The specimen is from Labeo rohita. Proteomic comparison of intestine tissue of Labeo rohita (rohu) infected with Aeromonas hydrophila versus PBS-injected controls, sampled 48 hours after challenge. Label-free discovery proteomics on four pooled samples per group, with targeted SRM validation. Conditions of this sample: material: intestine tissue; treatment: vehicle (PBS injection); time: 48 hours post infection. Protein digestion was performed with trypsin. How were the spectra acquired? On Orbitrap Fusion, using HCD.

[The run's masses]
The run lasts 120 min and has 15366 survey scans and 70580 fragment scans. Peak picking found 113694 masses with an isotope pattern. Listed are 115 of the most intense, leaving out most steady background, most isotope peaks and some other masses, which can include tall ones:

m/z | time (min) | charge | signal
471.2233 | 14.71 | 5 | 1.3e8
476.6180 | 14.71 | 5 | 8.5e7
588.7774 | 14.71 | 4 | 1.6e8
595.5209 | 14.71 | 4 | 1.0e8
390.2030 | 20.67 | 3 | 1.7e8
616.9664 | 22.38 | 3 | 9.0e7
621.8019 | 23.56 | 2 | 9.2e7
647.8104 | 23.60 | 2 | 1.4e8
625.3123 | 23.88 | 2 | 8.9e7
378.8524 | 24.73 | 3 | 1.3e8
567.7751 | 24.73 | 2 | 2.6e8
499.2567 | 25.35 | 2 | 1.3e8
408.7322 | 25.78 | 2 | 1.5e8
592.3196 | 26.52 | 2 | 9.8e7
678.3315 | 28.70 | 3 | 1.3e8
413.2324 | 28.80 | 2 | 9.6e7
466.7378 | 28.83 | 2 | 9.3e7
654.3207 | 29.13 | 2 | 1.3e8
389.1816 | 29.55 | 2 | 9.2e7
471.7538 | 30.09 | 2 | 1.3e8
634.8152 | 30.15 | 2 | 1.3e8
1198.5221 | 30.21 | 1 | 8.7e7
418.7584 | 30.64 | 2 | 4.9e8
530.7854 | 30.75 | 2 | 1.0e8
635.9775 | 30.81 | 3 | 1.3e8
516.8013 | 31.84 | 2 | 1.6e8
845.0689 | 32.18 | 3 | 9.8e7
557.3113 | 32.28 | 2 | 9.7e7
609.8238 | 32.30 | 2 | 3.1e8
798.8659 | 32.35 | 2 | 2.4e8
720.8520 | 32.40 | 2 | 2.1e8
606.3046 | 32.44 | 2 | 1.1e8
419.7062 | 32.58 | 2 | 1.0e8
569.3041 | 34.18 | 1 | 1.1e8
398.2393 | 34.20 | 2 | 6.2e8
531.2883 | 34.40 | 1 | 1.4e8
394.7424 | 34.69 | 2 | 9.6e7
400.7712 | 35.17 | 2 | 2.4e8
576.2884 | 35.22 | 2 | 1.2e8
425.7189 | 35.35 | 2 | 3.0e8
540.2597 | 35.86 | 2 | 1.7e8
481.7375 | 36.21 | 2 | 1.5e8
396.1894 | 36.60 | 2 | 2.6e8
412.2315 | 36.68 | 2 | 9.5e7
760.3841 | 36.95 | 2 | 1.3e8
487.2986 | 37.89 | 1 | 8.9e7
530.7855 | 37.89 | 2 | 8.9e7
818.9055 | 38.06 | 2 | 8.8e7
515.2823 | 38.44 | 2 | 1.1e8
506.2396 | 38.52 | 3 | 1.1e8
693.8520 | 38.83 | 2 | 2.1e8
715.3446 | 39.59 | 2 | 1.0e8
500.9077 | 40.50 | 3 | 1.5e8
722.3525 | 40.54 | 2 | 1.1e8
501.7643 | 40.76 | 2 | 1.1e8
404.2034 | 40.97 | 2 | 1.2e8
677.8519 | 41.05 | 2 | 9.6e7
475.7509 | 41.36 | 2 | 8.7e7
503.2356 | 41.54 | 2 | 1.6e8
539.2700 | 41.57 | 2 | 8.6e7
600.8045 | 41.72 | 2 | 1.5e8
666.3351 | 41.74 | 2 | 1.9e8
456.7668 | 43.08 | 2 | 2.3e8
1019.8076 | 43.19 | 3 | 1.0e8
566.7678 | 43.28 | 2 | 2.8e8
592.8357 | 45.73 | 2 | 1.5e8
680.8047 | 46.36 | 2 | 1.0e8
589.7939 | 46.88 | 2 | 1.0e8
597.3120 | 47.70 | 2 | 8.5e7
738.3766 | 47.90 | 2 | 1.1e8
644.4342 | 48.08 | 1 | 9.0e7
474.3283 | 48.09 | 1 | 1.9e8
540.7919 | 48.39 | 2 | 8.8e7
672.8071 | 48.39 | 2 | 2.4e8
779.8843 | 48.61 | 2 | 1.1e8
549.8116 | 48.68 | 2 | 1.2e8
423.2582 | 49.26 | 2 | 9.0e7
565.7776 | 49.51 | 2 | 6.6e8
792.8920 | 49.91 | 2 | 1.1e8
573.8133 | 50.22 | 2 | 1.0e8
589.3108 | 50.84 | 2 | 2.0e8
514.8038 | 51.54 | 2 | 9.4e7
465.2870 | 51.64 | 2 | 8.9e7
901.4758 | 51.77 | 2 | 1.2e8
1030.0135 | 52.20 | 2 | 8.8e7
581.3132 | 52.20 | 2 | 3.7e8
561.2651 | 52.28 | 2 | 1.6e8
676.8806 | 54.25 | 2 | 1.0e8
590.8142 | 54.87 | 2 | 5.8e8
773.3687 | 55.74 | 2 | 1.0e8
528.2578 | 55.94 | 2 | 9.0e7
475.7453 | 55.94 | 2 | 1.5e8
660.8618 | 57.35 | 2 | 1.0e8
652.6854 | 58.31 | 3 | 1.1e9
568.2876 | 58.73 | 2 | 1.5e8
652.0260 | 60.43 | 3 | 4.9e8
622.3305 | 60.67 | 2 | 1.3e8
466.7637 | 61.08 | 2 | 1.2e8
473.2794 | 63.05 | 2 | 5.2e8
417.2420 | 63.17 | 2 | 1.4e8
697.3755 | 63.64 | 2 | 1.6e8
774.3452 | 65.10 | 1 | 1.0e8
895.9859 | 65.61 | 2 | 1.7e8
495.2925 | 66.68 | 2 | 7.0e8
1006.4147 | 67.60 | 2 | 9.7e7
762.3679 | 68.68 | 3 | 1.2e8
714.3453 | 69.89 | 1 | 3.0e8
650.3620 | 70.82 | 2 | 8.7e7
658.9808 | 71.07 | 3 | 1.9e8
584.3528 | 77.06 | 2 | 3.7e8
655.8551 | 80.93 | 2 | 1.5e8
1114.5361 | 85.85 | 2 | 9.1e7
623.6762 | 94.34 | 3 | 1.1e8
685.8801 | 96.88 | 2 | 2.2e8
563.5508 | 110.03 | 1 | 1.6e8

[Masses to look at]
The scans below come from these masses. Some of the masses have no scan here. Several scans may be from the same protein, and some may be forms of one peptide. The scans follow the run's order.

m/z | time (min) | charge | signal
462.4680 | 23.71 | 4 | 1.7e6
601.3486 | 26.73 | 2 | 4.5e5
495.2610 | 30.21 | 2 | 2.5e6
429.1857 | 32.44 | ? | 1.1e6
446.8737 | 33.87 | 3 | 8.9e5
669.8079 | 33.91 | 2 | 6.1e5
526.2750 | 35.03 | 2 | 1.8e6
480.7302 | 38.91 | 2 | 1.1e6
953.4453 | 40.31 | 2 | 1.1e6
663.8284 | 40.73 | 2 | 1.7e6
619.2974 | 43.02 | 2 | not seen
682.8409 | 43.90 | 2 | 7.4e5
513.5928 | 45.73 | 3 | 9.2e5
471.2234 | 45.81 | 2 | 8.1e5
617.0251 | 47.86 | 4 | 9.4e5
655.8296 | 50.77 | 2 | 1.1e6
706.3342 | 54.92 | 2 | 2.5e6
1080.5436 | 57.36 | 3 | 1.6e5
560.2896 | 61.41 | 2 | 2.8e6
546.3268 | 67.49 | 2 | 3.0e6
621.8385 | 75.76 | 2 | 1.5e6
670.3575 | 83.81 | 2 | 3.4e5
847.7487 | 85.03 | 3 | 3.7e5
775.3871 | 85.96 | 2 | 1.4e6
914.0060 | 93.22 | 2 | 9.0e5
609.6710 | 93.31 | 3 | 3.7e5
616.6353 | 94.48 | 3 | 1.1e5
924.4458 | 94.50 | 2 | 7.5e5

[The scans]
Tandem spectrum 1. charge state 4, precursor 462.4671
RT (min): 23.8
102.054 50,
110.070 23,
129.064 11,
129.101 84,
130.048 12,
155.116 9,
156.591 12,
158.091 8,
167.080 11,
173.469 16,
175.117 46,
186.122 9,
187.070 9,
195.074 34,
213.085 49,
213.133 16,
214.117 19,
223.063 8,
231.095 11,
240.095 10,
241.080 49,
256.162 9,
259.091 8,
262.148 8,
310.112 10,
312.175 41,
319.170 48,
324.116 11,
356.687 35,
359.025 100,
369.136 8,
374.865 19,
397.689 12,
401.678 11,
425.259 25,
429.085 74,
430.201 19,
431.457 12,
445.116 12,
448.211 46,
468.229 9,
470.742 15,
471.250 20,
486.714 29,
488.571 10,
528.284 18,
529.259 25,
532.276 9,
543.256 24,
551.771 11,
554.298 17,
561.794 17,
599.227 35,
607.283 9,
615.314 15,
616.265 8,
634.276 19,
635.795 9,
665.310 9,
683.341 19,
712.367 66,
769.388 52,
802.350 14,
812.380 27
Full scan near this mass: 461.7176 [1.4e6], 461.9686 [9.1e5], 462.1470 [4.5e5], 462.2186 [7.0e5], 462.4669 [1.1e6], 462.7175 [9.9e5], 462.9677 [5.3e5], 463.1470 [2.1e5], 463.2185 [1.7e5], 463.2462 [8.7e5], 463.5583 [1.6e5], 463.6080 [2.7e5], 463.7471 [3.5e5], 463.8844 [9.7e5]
Fragment ions: y1 +R at 175.117; y2 +S at 262.148; y3 +G at 319.170; y4 +E at 448.211; y6 +GE at 634.276; b3 +GDH at 310.112; b8 at 802.350; b8(2+) at 401.678; b10(2+) +P[+15.9949]G at 486.714; b11(2+) +L at 543.256; b12(2+) +Q at 607.283; b13(2+) +G at 635.795; y1-NH3 at 158.091; y4-H2O at 430.201; y6-H2O at 616.265; imm E at 102.054; imm H at 110.070
Assignment: GDHGQIGHP[+15.9949]GLQGEEGSR (prob. 70%); something unlisted (prob. 30%)
Source protein: Collagen alpha-2(IV) chain-like protein (ROHU_029126, A0A498LX83), if the peptide is right

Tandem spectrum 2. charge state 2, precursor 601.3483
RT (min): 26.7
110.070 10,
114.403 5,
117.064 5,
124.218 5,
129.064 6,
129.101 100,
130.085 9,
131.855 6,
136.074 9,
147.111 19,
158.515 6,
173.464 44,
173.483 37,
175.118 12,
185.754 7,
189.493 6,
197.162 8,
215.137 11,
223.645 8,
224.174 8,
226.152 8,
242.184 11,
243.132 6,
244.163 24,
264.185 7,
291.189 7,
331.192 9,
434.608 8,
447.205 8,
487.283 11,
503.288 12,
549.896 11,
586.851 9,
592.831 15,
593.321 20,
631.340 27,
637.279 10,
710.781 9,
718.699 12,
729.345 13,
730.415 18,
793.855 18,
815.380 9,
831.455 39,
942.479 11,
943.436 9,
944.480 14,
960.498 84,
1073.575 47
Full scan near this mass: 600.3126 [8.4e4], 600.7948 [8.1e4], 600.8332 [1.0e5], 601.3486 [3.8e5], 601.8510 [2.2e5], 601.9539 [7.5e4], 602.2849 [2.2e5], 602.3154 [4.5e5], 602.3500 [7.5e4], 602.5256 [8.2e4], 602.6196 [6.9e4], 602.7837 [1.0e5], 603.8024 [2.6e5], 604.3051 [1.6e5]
Fragment ions: y1 +R at 175.118; y4 +TQV at 503.288; y5 +Q at 631.340; y6 +V at 730.415; y7 +T at 831.455; y8 +E at 960.498; y9 +L at 1073.575; b2 +KL at 242.184; y8-H2O at 942.479; b2-H2O at 224.174; prec-NH3(2+) at 592.831
Assignment: KLETVQTQVR (prob. 99%)
Source protein: Keratin, type I cytoskeletal 18 (H4Q32_022583, A0ABQ8MAT6) (or a close relative)

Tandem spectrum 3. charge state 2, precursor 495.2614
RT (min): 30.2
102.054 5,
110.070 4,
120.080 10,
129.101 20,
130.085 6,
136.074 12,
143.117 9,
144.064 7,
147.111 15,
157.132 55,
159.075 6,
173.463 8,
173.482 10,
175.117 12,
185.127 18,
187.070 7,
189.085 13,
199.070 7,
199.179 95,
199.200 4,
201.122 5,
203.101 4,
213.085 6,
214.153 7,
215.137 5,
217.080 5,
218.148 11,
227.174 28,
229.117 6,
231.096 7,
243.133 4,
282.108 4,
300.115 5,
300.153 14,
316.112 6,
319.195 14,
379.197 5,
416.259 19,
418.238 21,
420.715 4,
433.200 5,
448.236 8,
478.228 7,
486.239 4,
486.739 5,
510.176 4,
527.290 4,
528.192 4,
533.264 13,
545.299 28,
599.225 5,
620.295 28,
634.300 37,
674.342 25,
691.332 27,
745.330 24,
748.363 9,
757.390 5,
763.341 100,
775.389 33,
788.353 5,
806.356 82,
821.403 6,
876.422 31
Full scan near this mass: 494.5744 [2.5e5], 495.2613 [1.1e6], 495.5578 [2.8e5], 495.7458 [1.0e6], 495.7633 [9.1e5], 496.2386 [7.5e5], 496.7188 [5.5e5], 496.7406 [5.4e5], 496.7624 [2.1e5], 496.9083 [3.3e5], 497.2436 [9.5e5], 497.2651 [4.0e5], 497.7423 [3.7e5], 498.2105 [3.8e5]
Fragment ions: y1 +K at 147.111; y2 +A at 218.148; y3 +T at 319.195; y4 +E at 448.236; y6 +GE at 634.300; y7 +E at 763.341; y8 +L at 876.422; b2 +LL at 227.174; y1-H2O at 129.101; y1-NH3 at 130.085; y2-NH3 at 201.122; y7-H2O at 745.330; a2 at 199.179; prec-NH3(2+) at 486.739; int LEG at 300.153; int EGE at 316.112; imm E at 102.054
Assignment: LLEGEETAK (prob. 99%)
Source protein: Keratin, type I cytoskeletal 18 (H4Q32_022583, A0ABQ8MAT6) (or a close relative)
Probably co-isolated: DTTEEGLAR (2+), giving y1 at 175.117; b2 at 217.080; y4 at 416.259; y5 at 545.299; y6 at 674.342; y7 at 775.389

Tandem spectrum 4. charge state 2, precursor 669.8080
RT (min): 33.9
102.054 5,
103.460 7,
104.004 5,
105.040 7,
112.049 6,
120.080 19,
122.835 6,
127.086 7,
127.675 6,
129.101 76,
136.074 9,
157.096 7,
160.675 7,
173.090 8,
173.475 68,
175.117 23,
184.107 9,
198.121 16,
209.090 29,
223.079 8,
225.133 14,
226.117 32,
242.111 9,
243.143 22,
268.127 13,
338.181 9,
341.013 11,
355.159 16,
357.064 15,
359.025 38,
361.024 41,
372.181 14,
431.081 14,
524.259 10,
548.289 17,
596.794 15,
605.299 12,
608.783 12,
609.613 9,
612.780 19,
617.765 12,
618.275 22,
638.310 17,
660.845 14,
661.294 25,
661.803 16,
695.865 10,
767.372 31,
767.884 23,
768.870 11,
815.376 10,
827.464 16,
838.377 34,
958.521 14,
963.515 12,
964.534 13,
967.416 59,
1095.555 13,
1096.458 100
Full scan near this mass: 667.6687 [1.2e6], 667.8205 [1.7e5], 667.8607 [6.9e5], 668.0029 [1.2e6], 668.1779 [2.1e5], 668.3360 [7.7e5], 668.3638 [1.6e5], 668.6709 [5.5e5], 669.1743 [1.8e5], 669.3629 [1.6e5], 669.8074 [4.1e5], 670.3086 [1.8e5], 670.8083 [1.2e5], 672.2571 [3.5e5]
Fragment ions: y1 +R at 175.117; y2 +Y at 338.181; y3 +W at 524.259; y6 +AEN at 838.377; y7 +E at 967.416; y8 +E at 1096.458; y9(2+) +K at 612.780; b2 +NK at 243.143; b3 +E at 372.181; b2-H2O at 225.133; b2-NH3 at 226.117; b3-NH3 at 355.159; prec-NH3(2+) at 661.294; imm E at 102.054; imm Y at 136.074
Assignment: NKEEAENWYR (prob. 99%)
Source protein: Keratin, type I cytoskeletal 18 (H4Q32_022583, A0ABQ8MAT6) (or a close relative)

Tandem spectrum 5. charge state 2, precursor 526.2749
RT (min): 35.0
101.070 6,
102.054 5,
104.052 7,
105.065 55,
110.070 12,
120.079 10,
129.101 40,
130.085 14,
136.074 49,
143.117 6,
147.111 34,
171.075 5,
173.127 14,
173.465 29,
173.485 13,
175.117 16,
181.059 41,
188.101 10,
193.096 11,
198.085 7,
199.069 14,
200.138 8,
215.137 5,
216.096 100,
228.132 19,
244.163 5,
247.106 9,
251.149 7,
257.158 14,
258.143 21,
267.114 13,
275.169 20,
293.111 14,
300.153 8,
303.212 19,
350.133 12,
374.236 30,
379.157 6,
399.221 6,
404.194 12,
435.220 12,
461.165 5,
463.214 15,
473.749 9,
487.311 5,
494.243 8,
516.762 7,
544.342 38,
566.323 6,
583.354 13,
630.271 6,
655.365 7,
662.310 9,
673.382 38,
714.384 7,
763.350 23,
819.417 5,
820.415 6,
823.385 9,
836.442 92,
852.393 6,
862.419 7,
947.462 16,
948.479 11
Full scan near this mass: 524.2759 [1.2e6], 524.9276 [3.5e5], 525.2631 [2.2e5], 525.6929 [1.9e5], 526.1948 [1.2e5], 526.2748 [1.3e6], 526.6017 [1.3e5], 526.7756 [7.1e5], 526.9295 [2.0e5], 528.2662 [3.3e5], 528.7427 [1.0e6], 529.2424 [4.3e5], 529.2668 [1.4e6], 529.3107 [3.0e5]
Fragment ions: y1 +K at 147.111; y2 +Q at 275.169; y3 +V at 374.236; y4(2+) +I at 244.163; y5 +G at 544.342; y6 +E at 673.382; y7 +Y at 836.442; b2 +SQ at 216.096; b3 +Y at 379.157; y1-H2O at 129.101; y1-NH3 at 130.085; y2-H2O at 257.158; y2-NH3 at 258.143; y6-H2O at 655.365; y7-NH3 at 819.417; y8-H2O(2+) at 473.749; b2-H2O at 198.085; b2-NH3 at 199.069; a2 at 188.101; int VQ-CO at 200.138; int VQ at 228.132; int YE at 293.111; int EGI at 300.153; int YEG at 350.133; int EGIV at 399.221; int YEGI at 463.214; imm Q at 101.070; imm E at 102.054; imm Y at 136.074; y7-NH3 M+1 at 820.415
Assignment: SQYEGIVQK (prob. 99%)
Source protein: Keratin, type I cytoskeletal 18 (H4Q32_022583, A0ABQ8MAT6) (or a close relative)

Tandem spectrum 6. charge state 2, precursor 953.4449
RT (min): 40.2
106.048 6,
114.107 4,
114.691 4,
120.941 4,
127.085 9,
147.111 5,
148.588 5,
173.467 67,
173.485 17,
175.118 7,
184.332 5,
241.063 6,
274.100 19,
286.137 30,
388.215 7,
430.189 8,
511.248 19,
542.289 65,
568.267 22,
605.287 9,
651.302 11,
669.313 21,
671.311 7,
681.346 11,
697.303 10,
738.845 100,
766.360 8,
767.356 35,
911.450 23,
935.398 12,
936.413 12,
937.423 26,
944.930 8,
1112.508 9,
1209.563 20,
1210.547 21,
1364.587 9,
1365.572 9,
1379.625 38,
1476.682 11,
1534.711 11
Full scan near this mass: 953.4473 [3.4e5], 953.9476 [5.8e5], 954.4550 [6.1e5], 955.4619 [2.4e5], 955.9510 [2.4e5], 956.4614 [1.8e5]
Fragment ions: y1 +K at 147.111; y4 +PSG at 388.215; y6 +PG at 542.289; y12 at 1112.508; y13 +P at 1209.563; y13(2+) at 605.287; y15 +P[+15.9949]G at 1379.625; y16 +P at 1476.682; y16(2+) at 738.845; y17(2+) +G at 767.356; b3 +SGE at 274.100; b5 +VG at 430.189; b8 +PP[+15.9949]G at 697.303; b15 at 1364.587; a8 at 669.313; prec-NH3(2+) at 944.930; int GEV at 286.137
Assignment: SGEVGPP[+15.9949]GPPGETGEPGPSGK (prob. 40%); something unlisted (prob. 60%)
Source protein: Collagen alpha-2(IV) chain-like protein (ROHU_029126, A0A498LX83), if the peptide is right

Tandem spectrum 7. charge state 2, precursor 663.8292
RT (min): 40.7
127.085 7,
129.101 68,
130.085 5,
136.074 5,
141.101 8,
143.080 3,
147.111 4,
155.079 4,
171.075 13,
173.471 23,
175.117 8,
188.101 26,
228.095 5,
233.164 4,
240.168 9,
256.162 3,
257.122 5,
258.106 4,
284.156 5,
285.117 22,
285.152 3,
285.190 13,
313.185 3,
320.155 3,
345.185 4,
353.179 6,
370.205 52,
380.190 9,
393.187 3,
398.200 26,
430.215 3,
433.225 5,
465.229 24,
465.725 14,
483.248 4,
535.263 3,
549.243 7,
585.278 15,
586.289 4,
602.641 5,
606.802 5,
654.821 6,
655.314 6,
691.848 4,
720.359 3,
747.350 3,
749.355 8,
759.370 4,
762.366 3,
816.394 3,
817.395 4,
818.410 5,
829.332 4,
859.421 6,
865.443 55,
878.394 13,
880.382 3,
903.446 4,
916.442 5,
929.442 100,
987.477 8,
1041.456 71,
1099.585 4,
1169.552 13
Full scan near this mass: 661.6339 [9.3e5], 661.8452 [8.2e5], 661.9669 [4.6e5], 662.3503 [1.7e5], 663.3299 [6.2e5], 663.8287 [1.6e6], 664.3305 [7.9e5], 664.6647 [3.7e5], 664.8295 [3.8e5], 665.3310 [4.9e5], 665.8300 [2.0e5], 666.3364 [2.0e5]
Fragment ions: y1 +R at 175.117; y3 +P[+15.9949]G at 345.185; y5 +GM[+15.9949] at 549.243; y7 +PI at 759.370; y7(2+) at 380.190; y8 +G at 816.394; y9 +P[+15.9949] at 929.442; y9(2+) at 465.229; y12(2+) +P[+15.9949]GL at 606.802; b3 +GGP[+15.9949] at 228.095; b4 +G at 285.117; b5 +L at 398.200; y9-CH4SO at 865.443; y9-CH4SO(2+) at 433.225; a4 at 257.122; a5 at 370.205; prec-H2O(2+) at 654.821; prec-NH3(2+) at 655.314; int P[+15.9949]GL at 284.156
Assignment: GGP[+15.9949]GLP[+15.9949]GPIGM[+15.9949]P[+15.9949]GR (prob. 75%); something unlisted (prob. 25%)
Source protein: Collagen alpha-2(IV) chain-like protein (ROHU_029126, A0A498LX83), if the peptide is right

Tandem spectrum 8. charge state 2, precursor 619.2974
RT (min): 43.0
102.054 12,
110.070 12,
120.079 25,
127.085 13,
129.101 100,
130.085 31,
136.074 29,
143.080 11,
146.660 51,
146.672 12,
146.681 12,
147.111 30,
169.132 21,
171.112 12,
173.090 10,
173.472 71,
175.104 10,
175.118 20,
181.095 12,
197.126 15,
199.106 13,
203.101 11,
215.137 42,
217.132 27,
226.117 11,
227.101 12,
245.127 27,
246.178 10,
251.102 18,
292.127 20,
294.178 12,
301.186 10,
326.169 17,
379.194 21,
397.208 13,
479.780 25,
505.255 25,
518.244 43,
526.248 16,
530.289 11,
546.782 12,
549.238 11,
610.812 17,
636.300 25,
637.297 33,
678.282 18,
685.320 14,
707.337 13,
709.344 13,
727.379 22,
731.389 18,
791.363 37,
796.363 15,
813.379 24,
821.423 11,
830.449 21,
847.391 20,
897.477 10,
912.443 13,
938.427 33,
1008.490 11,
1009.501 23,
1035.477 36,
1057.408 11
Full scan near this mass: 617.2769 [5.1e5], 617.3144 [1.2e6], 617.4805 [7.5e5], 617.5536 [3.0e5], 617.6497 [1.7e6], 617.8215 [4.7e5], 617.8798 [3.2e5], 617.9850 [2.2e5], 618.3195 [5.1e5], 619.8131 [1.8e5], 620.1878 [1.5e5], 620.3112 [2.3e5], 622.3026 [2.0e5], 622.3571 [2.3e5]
Fragment ions: y1 +K at 147.111; y5 at 549.238; y6 +E at 678.282; y7 +I at 791.363; y8 +F at 938.427; y9 +P at 1035.477; y9(2+) at 518.244; b2 +TT at 203.101; y1-H2O at 129.101; y1-NH3 at 130.085; a2 at 175.104; imm E at 102.054; imm F at 120.079
Assignment: TTPFIEC[+57.0215]NGAK (prob. 99%)
Source protein: Collagen alpha-2(IV) chain-like protein (ROHU_029126, A0A498LX83)

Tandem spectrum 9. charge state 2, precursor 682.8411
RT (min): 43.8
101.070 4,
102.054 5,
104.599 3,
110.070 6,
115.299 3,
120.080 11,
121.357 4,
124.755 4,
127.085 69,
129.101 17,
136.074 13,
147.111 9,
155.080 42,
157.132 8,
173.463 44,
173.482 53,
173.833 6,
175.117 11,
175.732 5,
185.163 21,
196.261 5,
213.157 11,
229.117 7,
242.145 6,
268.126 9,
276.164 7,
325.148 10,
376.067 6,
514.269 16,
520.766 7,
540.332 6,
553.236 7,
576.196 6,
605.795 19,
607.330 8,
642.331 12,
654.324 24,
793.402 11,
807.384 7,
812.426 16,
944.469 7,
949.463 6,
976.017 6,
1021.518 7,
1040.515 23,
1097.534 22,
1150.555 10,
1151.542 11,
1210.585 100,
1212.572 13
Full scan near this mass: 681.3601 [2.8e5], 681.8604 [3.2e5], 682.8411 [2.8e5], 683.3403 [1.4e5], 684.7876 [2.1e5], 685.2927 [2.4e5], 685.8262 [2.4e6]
Fragment ions: y1 +R at 175.117; y5 at 514.269; y6 +Q at 642.331; y8 +GI at 812.426; y10 +PM at 1040.515; y10(2+) at 520.766; y11 +G at 1097.534; y12 +P[+15.9949] at 1210.585; y12(2+) at 605.795; y13(2+) +P at 654.324; b2 +GP at 155.080; b3 +P[+15.9949] at 268.126; b4 +G at 325.148; b6 +PM at 553.236; a2 at 127.085; int IQ at 242.145; imm Q at 101.070
Assignment: GPP[+15.9949]GPMGIQGPQGR (prob. 99%)
Source protein: Collagen alpha-2(IV) chain-like protein (ROHU_029126, A0A498LX83)

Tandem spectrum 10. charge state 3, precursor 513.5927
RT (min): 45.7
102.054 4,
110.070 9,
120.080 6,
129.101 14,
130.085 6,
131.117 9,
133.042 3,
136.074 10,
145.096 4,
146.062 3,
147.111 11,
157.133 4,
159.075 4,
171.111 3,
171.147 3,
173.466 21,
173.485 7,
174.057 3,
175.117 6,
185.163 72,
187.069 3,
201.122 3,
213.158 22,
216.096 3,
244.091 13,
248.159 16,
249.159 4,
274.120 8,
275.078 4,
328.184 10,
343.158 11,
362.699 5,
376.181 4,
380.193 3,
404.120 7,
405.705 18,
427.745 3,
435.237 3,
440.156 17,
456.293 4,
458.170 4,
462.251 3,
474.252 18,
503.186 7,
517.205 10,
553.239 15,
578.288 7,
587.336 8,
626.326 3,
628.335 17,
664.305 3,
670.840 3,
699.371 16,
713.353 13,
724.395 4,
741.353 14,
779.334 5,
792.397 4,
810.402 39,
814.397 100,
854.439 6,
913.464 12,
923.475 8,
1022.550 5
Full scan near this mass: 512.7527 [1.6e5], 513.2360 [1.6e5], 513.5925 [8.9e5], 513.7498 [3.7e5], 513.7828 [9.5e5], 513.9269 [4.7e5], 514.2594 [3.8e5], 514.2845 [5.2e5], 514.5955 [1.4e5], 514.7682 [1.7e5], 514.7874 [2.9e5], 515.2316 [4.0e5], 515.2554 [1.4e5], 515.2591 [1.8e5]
Fragment ions: y1 +K at 147.111; y3 +ND at 376.181; y5 +IH at 626.326; y6 +S at 713.353; y7 +P at 810.402; y7(2+) at 405.705; y8 +L at 923.475; y8(2+) at 462.251; y9 +V at 1022.550; b2 +LC[+57.0215] at 274.120; b4 +NE at 517.205; y1-H2O at 129.101; y1-NH3 at 130.085; y7-H2O at 792.397; imm E at 102.054; imm H at 110.070; imm C(cam) at 133.042
Assignment: LC[+57.0215]NEVLPSIHNDK (prob. 99%)
Source protein: Nap-like protein (ROHU_010769, A0A498LR17)
Probably co-isolated: LVDADGPLAR (2+), giving y1 at 175.117; b2 at 213.158; b3 at 328.184; y4 at 456.293; y6 at 628.335; y7 at 699.371; y8 at 814.397; y9 at 913.464

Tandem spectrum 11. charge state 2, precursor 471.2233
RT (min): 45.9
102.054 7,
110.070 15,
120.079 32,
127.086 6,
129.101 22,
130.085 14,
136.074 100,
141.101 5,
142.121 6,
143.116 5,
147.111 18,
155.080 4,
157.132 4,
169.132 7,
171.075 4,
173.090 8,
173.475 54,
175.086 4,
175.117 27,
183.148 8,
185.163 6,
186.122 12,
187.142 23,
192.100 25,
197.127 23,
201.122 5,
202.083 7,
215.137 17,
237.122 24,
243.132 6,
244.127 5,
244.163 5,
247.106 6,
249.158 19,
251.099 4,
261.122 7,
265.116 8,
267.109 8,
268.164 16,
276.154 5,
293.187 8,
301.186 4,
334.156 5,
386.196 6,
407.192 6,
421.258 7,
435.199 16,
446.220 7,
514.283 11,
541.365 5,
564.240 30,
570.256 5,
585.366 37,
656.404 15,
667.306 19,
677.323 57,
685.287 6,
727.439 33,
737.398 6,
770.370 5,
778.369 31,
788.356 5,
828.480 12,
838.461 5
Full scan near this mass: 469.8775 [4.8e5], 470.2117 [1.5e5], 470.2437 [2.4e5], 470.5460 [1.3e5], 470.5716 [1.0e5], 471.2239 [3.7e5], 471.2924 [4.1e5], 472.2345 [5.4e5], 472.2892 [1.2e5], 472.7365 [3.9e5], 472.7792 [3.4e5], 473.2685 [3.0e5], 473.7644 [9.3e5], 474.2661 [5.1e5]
Fragment ions: y1 +R at 175.117; y3 +ME at 435.199; y4 +E at 564.240; y5 +L at 677.323; y6 +T at 778.369; b2 +YT at 265.116; b2-H2O at 247.106; a2 at 237.122; imm E at 102.054; imm Y at 136.074
Assignment: YTLEMER (prob. 99%)
Source protein: Keratin, type I cytoskeletal 18 (H4Q32_022583, A0ABQ8MAT6) (or a close relative)
Probably co-isolated: LTAAPVLTR (2+), giving b2 at 215.137; y5 at 585.366; y6 at 656.404; y7 at 727.439; y8 at 828.480

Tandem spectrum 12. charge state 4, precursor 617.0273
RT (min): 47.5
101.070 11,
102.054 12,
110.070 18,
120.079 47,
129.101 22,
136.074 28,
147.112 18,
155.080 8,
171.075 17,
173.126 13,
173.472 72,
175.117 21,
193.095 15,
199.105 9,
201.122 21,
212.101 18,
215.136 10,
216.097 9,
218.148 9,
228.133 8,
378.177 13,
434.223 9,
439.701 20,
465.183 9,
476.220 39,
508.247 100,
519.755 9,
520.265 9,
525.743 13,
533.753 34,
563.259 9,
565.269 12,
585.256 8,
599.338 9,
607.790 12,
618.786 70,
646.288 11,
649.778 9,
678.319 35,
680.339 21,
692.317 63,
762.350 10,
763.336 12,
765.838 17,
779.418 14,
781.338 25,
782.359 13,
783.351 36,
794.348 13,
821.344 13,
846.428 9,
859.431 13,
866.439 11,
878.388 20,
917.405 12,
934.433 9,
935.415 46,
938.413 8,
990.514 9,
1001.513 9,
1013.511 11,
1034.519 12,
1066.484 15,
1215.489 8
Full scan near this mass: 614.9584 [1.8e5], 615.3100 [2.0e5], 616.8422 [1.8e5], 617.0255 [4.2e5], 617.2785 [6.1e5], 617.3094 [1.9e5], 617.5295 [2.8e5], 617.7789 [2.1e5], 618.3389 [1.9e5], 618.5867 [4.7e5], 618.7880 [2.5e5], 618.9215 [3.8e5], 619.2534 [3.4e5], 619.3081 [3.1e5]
Fragment ions: y1 +R at 175.117; y4 +P[+15.9949]GY at 508.247; y7 +TGD at 781.338; y8 +P at 878.388; y8(2+) at 439.701; y9 +G at 935.415; b4 at 476.220; b6 +P[+15.9949]G at 646.288; b7 +H at 783.351; b10 +P[+15.9949]GL at 1066.484; b10(2+) at 533.753; b12(2+) +P[+15.9949]G at 618.786; b13(2+) +F at 692.317; b14(2+) +M[+15.9949] at 765.838; b15(2+) +G at 794.348; y3-NH3 at 378.177; y7-H2O at 763.336; y9-H2O at 917.405; int GP at 155.080; int P[+15.9949]G at 171.075; int PT at 199.105; imm H at 110.070; imm F at 120.079; imm Y at 136.074
Assignment: FRGDP[+15.9949]GHP[+15.9949]GLP[+15.9949]GFM[+15.9949]GPTGDP[+15.9949]GYR (prob. 75%); something unlisted (prob. 25%)
Source protein: Collagen alpha-2(IV) chain-like protein (ROHU_029126, A0A498LX83), if the peptide is right

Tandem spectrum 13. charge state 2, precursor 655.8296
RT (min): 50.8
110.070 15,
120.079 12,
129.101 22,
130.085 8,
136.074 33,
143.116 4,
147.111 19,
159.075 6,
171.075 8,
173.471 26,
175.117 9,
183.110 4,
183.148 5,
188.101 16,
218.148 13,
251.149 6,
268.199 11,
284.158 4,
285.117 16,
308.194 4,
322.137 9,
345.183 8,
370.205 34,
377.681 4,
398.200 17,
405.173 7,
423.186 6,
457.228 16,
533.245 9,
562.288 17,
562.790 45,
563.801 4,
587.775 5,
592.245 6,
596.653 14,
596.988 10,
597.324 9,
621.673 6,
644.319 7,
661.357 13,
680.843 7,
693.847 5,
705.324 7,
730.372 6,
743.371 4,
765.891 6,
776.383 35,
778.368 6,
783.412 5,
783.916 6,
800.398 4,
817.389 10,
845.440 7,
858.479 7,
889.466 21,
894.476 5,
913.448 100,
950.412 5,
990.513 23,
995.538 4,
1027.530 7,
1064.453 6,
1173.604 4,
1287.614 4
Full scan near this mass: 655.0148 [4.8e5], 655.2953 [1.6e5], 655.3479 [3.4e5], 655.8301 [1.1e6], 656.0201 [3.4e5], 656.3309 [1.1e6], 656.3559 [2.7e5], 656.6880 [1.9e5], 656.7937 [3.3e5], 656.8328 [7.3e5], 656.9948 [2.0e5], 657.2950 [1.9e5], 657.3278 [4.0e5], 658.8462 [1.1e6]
Fragment ions: y1 +R at 175.117; y3 +P[+15.9949]G at 345.183; y5 +GM at 533.245; y8 +GPI at 800.398; y9 +P[+15.9949] at 913.448; y9(2+) at 457.228; b4 at 285.117; b5 +L at 398.200; a5 at 370.205; int P[+15.9949]GL at 284.158
Assignment: GGP[+15.9949]GLP[+15.9949]GPIGMP[+15.9949]GR (prob. 35%); something unlisted (prob. 65%)
Source protein: Collagen alpha-2(IV) chain-like protein (ROHU_029126, A0A498LX83), if the peptide is right

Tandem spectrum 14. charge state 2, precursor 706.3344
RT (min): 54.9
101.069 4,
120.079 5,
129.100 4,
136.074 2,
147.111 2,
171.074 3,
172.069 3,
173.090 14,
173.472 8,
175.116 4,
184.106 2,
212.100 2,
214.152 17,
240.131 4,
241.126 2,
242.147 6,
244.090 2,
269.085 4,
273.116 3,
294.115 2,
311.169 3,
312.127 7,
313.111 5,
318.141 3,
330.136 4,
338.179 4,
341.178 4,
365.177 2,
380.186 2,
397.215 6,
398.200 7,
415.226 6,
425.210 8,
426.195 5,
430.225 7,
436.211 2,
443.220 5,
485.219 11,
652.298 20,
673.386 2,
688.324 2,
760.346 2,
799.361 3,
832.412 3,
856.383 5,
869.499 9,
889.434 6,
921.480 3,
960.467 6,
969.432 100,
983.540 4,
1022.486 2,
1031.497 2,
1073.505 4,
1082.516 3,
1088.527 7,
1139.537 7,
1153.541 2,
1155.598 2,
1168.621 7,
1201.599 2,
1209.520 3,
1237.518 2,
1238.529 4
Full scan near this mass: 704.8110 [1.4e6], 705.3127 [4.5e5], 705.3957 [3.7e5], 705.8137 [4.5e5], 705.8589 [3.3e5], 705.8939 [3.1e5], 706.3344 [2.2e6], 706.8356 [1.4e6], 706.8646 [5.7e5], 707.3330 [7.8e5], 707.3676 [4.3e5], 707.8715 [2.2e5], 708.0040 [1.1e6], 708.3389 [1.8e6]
Fragment ions: y1 +R at 175.116; y6 at 652.298; y7 +F at 799.361; y8 +G at 856.383; y9 +P[+15.9949] at 969.432; y9(2+) at 485.219; y10 +L at 1082.516; y11 +G at 1139.537; b2 +GN at 172.069; b3 +T at 273.116; b4 +G at 330.136; b5 +L at 443.220; b8 +P[+15.9949]GF at 760.346; b4-H2O at 312.127; b4-NH3 at 313.111; b5-H2O at 425.210; b5-NH3 at 426.195; a5 at 415.226; int P[+15.9949]G at 171.074; int P[+15.9949]GF at 318.141; int GLP[+15.9949]G at 341.178; imm F at 120.079; imm Y at 136.074
Assignment: GNTGLP[+15.9949]GFP[+15.9949]GSYGR (prob. 75%); something unlisted (prob. 25%)
Source protein: Collagen alpha-2(IV) chain-like protein (ROHU_029126, A0A498LX83), if the peptide is right

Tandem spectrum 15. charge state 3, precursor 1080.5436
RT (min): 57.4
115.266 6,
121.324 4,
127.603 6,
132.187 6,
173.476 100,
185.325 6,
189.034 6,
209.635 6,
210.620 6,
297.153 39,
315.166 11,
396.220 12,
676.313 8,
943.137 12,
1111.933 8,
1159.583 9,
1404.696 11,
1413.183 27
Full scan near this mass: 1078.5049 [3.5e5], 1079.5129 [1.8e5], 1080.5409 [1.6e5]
Fragment ions: -
Assignment: no confident match

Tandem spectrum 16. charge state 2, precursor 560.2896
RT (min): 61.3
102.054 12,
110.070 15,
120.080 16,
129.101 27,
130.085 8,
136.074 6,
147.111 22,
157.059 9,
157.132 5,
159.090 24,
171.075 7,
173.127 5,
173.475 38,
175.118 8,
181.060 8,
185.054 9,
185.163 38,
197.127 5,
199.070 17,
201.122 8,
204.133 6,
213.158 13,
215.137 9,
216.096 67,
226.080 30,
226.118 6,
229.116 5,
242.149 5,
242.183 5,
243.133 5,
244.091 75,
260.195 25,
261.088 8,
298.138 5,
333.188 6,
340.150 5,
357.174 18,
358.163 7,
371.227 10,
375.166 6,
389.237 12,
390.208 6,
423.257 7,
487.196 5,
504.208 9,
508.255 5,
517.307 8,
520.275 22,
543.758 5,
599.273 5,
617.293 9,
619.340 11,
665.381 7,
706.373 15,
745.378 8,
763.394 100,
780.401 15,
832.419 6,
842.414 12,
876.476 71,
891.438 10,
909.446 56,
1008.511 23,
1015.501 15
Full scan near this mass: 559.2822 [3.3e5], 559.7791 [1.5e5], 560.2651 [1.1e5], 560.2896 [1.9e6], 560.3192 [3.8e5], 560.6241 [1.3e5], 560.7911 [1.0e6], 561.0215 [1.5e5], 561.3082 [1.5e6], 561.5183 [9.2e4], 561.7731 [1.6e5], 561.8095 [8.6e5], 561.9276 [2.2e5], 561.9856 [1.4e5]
Fragment ions: y1 +K at 147.111; y2 +L at 260.195; y3 +E at 389.237; y4 +M at 520.275; y5 +V at 619.340; y6 +S at 706.373; y7 +G at 763.394; y8 +L at 876.476; b2 +NE at 244.091; b3 +L at 357.174; y1-H2O at 129.101; y1-NH3 at 130.085; y2-H2O at 242.183; y3-H2O at 371.227; y7-H2O at 745.378; b2-H2O at 226.080; b3-NH3 at 340.150; a2 at 216.096; int EL-CO at 215.137; int EL at 243.133; int ME at 261.088; int GSVM at 375.166; imm E at 102.054
Assignment: NELGSVMELK (prob. 99%)
Source protein: TBC1 domain family member 10B-like protein (ROHU_001971, A0A498P048)

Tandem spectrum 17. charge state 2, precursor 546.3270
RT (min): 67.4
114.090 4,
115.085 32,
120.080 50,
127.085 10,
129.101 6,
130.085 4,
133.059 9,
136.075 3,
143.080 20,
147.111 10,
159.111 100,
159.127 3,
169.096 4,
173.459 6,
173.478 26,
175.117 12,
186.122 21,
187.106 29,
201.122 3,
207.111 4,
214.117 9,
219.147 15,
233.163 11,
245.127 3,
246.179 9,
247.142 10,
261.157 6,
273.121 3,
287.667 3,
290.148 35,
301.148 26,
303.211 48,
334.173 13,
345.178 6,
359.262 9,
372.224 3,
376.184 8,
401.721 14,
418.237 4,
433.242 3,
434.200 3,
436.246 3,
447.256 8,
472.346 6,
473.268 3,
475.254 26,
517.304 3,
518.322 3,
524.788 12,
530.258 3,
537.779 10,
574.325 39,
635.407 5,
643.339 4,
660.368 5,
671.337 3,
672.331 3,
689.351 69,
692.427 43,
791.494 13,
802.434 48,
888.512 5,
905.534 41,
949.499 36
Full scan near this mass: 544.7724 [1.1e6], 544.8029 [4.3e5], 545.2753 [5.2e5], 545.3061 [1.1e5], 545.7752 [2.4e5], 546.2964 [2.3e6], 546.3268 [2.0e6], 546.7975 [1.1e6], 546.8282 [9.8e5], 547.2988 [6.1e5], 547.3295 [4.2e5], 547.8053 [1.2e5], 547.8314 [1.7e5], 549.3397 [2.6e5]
Fragment ions: y1 +K at 147.111; y2 +V at 246.179; y3 +L at 359.262; y4 +L at 472.346; y5 +Y at 635.407; y6 +G at 692.427; y7 +V at 791.494; y8 +N at 905.534; b2 +SV at 187.106; b3 +N at 301.148; y1-H2O at 129.101; y1-NH3 at 130.085; y8-NH3 at 888.512; b2-H2O at 169.096; a2 at 159.111; int GYL at 334.173; int VGYL at 433.242; int NVGY at 434.200; int GYLL at 447.256; imm Y at 136.075
Assignment: SVNVGYLLVK (prob. 99%)
Source protein: Collagen alpha-2(IV) chain-like protein (ROHU_029126, A0A498LX83)

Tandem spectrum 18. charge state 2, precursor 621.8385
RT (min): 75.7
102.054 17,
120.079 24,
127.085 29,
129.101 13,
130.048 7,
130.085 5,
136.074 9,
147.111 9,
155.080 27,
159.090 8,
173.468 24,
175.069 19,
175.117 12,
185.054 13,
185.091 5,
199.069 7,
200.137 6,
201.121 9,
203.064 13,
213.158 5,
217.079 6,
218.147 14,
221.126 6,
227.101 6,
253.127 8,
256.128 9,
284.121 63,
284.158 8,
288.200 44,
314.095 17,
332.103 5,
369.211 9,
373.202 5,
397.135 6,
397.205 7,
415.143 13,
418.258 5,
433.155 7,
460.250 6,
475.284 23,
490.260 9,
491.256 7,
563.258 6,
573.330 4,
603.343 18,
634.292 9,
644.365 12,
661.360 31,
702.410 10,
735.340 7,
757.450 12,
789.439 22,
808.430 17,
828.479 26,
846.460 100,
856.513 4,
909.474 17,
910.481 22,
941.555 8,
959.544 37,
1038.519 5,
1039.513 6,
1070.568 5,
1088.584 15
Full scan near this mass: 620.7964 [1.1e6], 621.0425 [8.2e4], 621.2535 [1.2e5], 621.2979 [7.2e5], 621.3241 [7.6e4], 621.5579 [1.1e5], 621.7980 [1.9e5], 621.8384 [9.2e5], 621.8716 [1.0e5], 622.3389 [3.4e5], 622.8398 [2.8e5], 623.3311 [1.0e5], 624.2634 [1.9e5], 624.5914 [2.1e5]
Fragment ions: y1 +R at 175.117; y2 +L at 288.200; y4 +SD at 490.260; y5 +L at 603.343; y6 +V at 702.410; y7 +S at 789.439; y8 +G at 846.460; y9 +L at 959.544; y10 +E at 1088.584; b2 +GP at 155.080; b3 +E at 284.121; b4 +L at 397.205; y10-H2O at 1070.568; a2 at 127.085; a3 at 256.128; a4 at 369.211; int SD-CO at 175.069; int SD-H2O at 185.054; int LS at 201.121; int SD at 203.064; int VL at 213.158; int PE at 227.101; imm E at 102.054
Assignment: GPELGSVLSDLR (prob. 99%)
Source protein: Keratin, type I cytoskeletal 18 (H4Q32_022583, A0ABQ8MAT6) (or a close relative)

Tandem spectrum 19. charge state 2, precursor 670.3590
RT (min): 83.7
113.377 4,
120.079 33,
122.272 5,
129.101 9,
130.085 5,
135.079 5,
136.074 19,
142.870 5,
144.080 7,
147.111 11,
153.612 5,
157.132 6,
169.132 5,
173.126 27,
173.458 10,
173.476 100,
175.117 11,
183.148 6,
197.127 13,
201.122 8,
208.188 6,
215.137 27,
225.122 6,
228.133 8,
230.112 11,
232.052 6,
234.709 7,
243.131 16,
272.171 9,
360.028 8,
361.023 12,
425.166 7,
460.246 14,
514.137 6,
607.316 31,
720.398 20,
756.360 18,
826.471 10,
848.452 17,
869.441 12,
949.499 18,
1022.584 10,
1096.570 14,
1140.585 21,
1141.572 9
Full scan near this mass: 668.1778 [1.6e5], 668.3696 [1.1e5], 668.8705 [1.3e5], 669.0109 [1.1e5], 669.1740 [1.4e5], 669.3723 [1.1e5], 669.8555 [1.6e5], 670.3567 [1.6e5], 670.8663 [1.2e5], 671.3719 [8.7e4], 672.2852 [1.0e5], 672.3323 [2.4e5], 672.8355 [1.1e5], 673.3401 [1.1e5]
Fragment ions: y1 +R at 175.117; y2 +P at 272.171; y4 +ST at 460.246; y5 +F at 607.316; y6 +I at 720.398; y7 +Q at 848.452; y8 +T at 949.499; y9 +F at 1096.570; b2 +EL at 243.131; b2-H2O at 225.122; a2 at 215.137; imm F at 120.079
Assignment: ELFTQIFSTPR via the M+1 peak (prob. 99%)
Source protein: Ribosome biogenesis protein BRX1 homolog (ROHU_035427, A0A498MD24)

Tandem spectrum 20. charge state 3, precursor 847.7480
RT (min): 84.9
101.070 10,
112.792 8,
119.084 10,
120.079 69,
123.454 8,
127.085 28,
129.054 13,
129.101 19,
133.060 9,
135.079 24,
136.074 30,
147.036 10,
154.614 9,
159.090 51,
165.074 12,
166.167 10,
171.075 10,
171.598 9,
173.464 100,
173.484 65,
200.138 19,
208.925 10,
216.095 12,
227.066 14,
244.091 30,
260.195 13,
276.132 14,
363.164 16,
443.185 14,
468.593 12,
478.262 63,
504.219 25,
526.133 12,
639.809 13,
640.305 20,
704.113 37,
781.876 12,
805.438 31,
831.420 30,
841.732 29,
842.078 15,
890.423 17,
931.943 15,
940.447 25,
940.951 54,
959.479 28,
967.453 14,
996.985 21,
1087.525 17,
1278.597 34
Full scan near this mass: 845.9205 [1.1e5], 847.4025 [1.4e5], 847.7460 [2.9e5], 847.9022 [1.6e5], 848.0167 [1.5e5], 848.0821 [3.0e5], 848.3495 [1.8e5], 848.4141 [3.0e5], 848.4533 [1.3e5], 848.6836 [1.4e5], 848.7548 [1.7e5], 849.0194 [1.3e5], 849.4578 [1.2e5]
Fragment ions: y2 +LK at 260.195; y9 at 959.479; y10 +Q at 1087.525; y17(2+) at 940.447; y18(2+) +L at 996.985; b2 +QS at 216.095; b3 +F at 363.164; y1-H2O at 129.101; y17-NH3(2+) at 931.943; a1 at 101.070; prec-H2O(3+) at 841.732; prec-NH3(3+) at 842.078; imm F at 120.079; imm W at 159.090; y17(2+) M+1 at 940.951
Assignment: QSFWLTSIDQTFQSSHSAETLK (prob. 90%)
Source protein: Collagen alpha-2(IV) chain-like protein (ROHU_029126, A0A498LX83)

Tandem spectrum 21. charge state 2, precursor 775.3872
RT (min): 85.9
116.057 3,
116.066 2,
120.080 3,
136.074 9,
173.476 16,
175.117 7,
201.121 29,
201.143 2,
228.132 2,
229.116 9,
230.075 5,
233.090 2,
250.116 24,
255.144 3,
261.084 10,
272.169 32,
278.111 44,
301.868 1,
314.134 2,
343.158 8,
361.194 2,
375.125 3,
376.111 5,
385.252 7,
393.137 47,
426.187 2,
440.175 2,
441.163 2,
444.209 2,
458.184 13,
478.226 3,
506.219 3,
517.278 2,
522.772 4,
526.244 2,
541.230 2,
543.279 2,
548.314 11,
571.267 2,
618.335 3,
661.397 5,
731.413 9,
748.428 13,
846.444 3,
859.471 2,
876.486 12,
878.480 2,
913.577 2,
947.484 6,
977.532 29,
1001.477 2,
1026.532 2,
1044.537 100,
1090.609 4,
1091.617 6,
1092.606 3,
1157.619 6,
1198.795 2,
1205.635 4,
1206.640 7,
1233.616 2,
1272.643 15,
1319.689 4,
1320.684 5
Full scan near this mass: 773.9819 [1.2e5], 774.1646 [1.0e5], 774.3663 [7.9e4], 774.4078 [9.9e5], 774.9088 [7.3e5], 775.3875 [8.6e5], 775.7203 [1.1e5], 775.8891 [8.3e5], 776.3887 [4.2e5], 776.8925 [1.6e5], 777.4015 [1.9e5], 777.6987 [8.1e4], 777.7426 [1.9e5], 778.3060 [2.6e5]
Fragment ions: y1 +R at 175.117; y2 +W at 361.194; y4 +GV at 517.278; y5 +T at 618.335; y6 +L at 731.413; y7 +D at 846.444; y8 +T at 947.484; y9 +P at 1044.537; y9(2+) at 522.772; y10 +I at 1157.619; y11 +D at 1272.643; b2 +NY at 278.111; b3 +D at 393.137; b4 +I at 506.219; y9-H2O at 1026.532; b2-NH3 at 261.084; b3-H2O at 375.125; b3-NH3 at 376.111; a2 at 250.116; a4 at 478.226; int PTD at 314.134; imm Y at 136.074
Assignment: NYDIPTDLTGVWR (prob. 99%)
Source protein: Chloride intracellular channel 5-like isoform X1 (ROHU_023079, A0A498MUY3)
Probably co-isolated: DINDLTQSIYIPR (2+), giving b2 at 229.116; y2 at 272.169; b3 at 343.158; y3 at 385.252; b4 at 458.184; y4 at 548.314; b5 at 571.267; y5 at 661.397; y6 at 748.428; y7 at 876.486; y8 at 977.532; y9 at 1090.609; y10 at 1205.635; y11 at 1319.689

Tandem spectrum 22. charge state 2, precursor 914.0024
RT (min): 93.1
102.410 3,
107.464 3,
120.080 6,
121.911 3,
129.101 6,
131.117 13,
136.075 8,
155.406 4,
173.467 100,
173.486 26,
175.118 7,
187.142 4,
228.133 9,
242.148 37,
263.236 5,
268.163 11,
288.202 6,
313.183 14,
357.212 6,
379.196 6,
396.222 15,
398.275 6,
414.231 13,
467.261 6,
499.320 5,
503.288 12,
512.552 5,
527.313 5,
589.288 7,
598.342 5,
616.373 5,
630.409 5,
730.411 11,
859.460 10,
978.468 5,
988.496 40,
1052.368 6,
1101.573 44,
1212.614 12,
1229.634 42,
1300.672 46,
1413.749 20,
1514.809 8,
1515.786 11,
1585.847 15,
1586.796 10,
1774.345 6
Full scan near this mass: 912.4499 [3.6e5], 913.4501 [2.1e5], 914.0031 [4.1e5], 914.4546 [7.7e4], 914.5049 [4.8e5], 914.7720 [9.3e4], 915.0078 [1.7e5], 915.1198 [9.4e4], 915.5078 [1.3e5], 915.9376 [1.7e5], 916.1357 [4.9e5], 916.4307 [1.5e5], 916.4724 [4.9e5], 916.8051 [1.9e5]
Fragment ions: y1 +R at 175.118; y2 +L at 288.202; y4 +SQ at 503.288; y5 +L at 616.373; y6 +N at 730.411; y7 +E at 859.460; y8 +E at 988.496; y9 +L at 1101.573; y10 +Q at 1229.634; y11 +A at 1300.672; y12 +L at 1413.749; y13 +T at 1514.809; y14 +A at 1585.847; b2 +LQ at 242.148; b3 +A at 313.183; b4 +T at 414.231; b5 +L at 527.313; b6 +A at 598.342; y10-NH3 at 1212.614; b4-H2O at 396.222; a5 at 499.320; int NL at 228.133; int ATLA at 357.212
Assignment: LQATLAQLEENLSQLR (prob. 99%)
Source protein: Keratin, type I cytoskeletal 18 (H4Q32_022583, A0ABQ8MAT6) (or a close relative)

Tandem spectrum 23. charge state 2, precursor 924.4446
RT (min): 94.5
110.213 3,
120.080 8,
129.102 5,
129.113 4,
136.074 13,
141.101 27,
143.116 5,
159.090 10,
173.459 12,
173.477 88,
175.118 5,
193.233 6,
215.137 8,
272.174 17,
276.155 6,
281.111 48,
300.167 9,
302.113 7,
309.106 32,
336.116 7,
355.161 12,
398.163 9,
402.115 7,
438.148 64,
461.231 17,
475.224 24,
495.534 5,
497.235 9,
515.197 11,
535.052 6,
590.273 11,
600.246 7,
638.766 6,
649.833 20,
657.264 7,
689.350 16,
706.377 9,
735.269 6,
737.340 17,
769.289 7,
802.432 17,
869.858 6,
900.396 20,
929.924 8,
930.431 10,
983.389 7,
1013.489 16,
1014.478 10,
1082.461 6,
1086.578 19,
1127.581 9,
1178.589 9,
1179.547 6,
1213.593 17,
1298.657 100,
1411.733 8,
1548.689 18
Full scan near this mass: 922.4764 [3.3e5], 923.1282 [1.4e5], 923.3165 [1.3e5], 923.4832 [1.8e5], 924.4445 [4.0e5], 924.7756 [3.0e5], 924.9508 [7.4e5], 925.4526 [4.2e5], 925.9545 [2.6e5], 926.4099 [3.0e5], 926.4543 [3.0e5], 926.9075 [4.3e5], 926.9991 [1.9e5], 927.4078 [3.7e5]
Fragment ions: y2 +EK at 276.155; y4 +GQ at 461.231; y5 +E at 590.273; y6 +F at 737.340; y7 +Y at 900.396; y8 +L at 1013.489; y10 +SL at 1213.593; y13 +DGY at 1548.689; b2 +LW at 300.167; y1-H2O at 129.102; a2 at 272.174; imm F at 120.080; imm Y at 136.074; imm W at 159.090
Assignment: LWDGYSLLYFEGQEK (prob. 99%)
Source protein: Collagen alpha-2(IV) chain-like protein (ROHU_029126, A0A498LX83)

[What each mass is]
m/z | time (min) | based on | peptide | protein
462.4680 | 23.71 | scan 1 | GDHGQIGHP[+15.9949]GLQGEEGSR (uncertain) | Collagen alpha-2(IV) chain-like protein (A0A498LX83), if the peptide is right
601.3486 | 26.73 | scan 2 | KLETVQTQVR | Keratin, type I cytoskeletal 18 (A0ABQ8MAT6) (or a close relative)
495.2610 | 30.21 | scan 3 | LLEGEETAK | Keratin, type I cytoskeletal 18 (A0ABQ8MAT6) (or a close relative)
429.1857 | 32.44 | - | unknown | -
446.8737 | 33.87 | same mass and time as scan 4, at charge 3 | NKEEAENWYR | Keratin, type I cytoskeletal 18 (A0ABQ8MAT6) (or a close relative)
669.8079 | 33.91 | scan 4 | NKEEAENWYR | Keratin, type I cytoskeletal 18 (A0ABQ8MAT6) (or a close relative)
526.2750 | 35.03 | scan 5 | SQYEGIVQK | Keratin, type I cytoskeletal 18 (A0ABQ8MAT6) (or a close relative)
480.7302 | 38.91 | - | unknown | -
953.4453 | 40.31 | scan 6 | SGEVGPP[+15.9949]GPPGETGEPGPSGK (only a guess) | Collagen alpha-2(IV) chain-like protein (A0A498LX83), if the peptide is right
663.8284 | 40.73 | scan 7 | GGP[+15.9949]GLP[+15.9949]GPIGM[+15.9949]P[+15.9949]GR (uncertain) | Collagen alpha-2(IV) chain-like protein (A0A498LX83), if the peptide is right
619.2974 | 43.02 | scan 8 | TTPFIEC[+57.0215]NGAK | Collagen alpha-2(IV) chain-like protein (A0A498LX83)
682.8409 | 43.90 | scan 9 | GPP[+15.9949]GPMGIQGPQGR | Collagen alpha-2(IV) chain-like protein (A0A498LX83)
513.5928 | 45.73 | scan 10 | LC[+57.0215]NEVLPSIHNDK | Nap-like protein (A0A498LR17)
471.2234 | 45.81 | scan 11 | YTLEMER | Keratin, type I cytoskeletal 18 (A0ABQ8MAT6) (or a close relative)
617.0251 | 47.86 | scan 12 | FRGDP[+15.9949]GHP[+15.9949]GLP[+15.9949]GFM[+15.9949]GPTGDP[+15.9949]GYR (uncertain) | Collagen alpha-2(IV) chain-like protein (A0A498LX83), if the peptide is right
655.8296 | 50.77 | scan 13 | GGP[+15.9949]GLP[+15.9949]GPIGMP[+15.9949]GR (only a guess) | Collagen alpha-2(IV) chain-like protein (A0A498LX83), if the peptide is right
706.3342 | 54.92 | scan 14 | GNTGLP[+15.9949]GFP[+15.9949]GSYGR (uncertain) | Collagen alpha-2(IV) chain-like protein (A0A498LX83), if the peptide is right
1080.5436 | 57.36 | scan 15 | unknown | -
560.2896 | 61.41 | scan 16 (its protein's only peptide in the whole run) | NELGSVMELK | TBC1 domain family member 10B-like protein (A0A498P048) (rests on one peptide)
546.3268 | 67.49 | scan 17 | SVNVGYLLVK | Collagen alpha-2(IV) chain-like protein (A0A498LX83)
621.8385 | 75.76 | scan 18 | GPELGSVLSDLR | Keratin, type I cytoskeletal 18 (A0ABQ8MAT6) (or a close relative)
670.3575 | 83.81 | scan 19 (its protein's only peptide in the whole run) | ELFTQIFSTPR via the M+1 peak | Ribosome biogenesis protein BRX1 homolog (A0A498MD24) (rests on one peptide)
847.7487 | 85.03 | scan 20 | QSFWLTSIDQTFQSSHSAETLK | Collagen alpha-2(IV) chain-like protein (A0A498LX83)
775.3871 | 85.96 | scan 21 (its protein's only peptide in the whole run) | NYDIPTDLTGVWR | Chloride intracellular channel 5-like isoform X1 (A0A498MUY3) (rests on one peptide)
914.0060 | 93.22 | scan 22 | LQATLAQLEENLSQLR | Keratin, type I cytoskeletal 18 (A0ABQ8MAT6) (or a close relative)
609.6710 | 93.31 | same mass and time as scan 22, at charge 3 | LQATLAQLEENLSQLR | Keratin, type I cytoskeletal 18 (A0ABQ8MAT6) (or a close relative)
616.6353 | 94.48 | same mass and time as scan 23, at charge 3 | LWDGYSLLYFEGQEK | Collagen alpha-2(IV) chain-like protein (A0A498LX83)
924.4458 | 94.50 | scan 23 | LWDGYSLLYFEGQEK | Collagen alpha-2(IV) chain-like protein (A0A498LX83)

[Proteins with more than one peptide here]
- Scans 2, 3, 4, 5, 11, 18 and 22: 7 peptides of Keratin, type I cytoskeletal 18 (H4Q32_022583, A0ABQ8MAT6). These scans cover residues 317-347, 349-358, 406-428 and 458-466 of its 567 residues.
- Scans 8, 9, 17, 20 and 23: 5 peptides of Collagen alpha-2(IV) chain-like protein (ROHU_029126, A0A498LX83). These scans cover residues 1226-1239, 1309-1318, 1335-1349, 1476-1486 and 1496-1517 of its 1535 residues. Scans 1, 6, 7, 12, 13 and 14 may belong here too.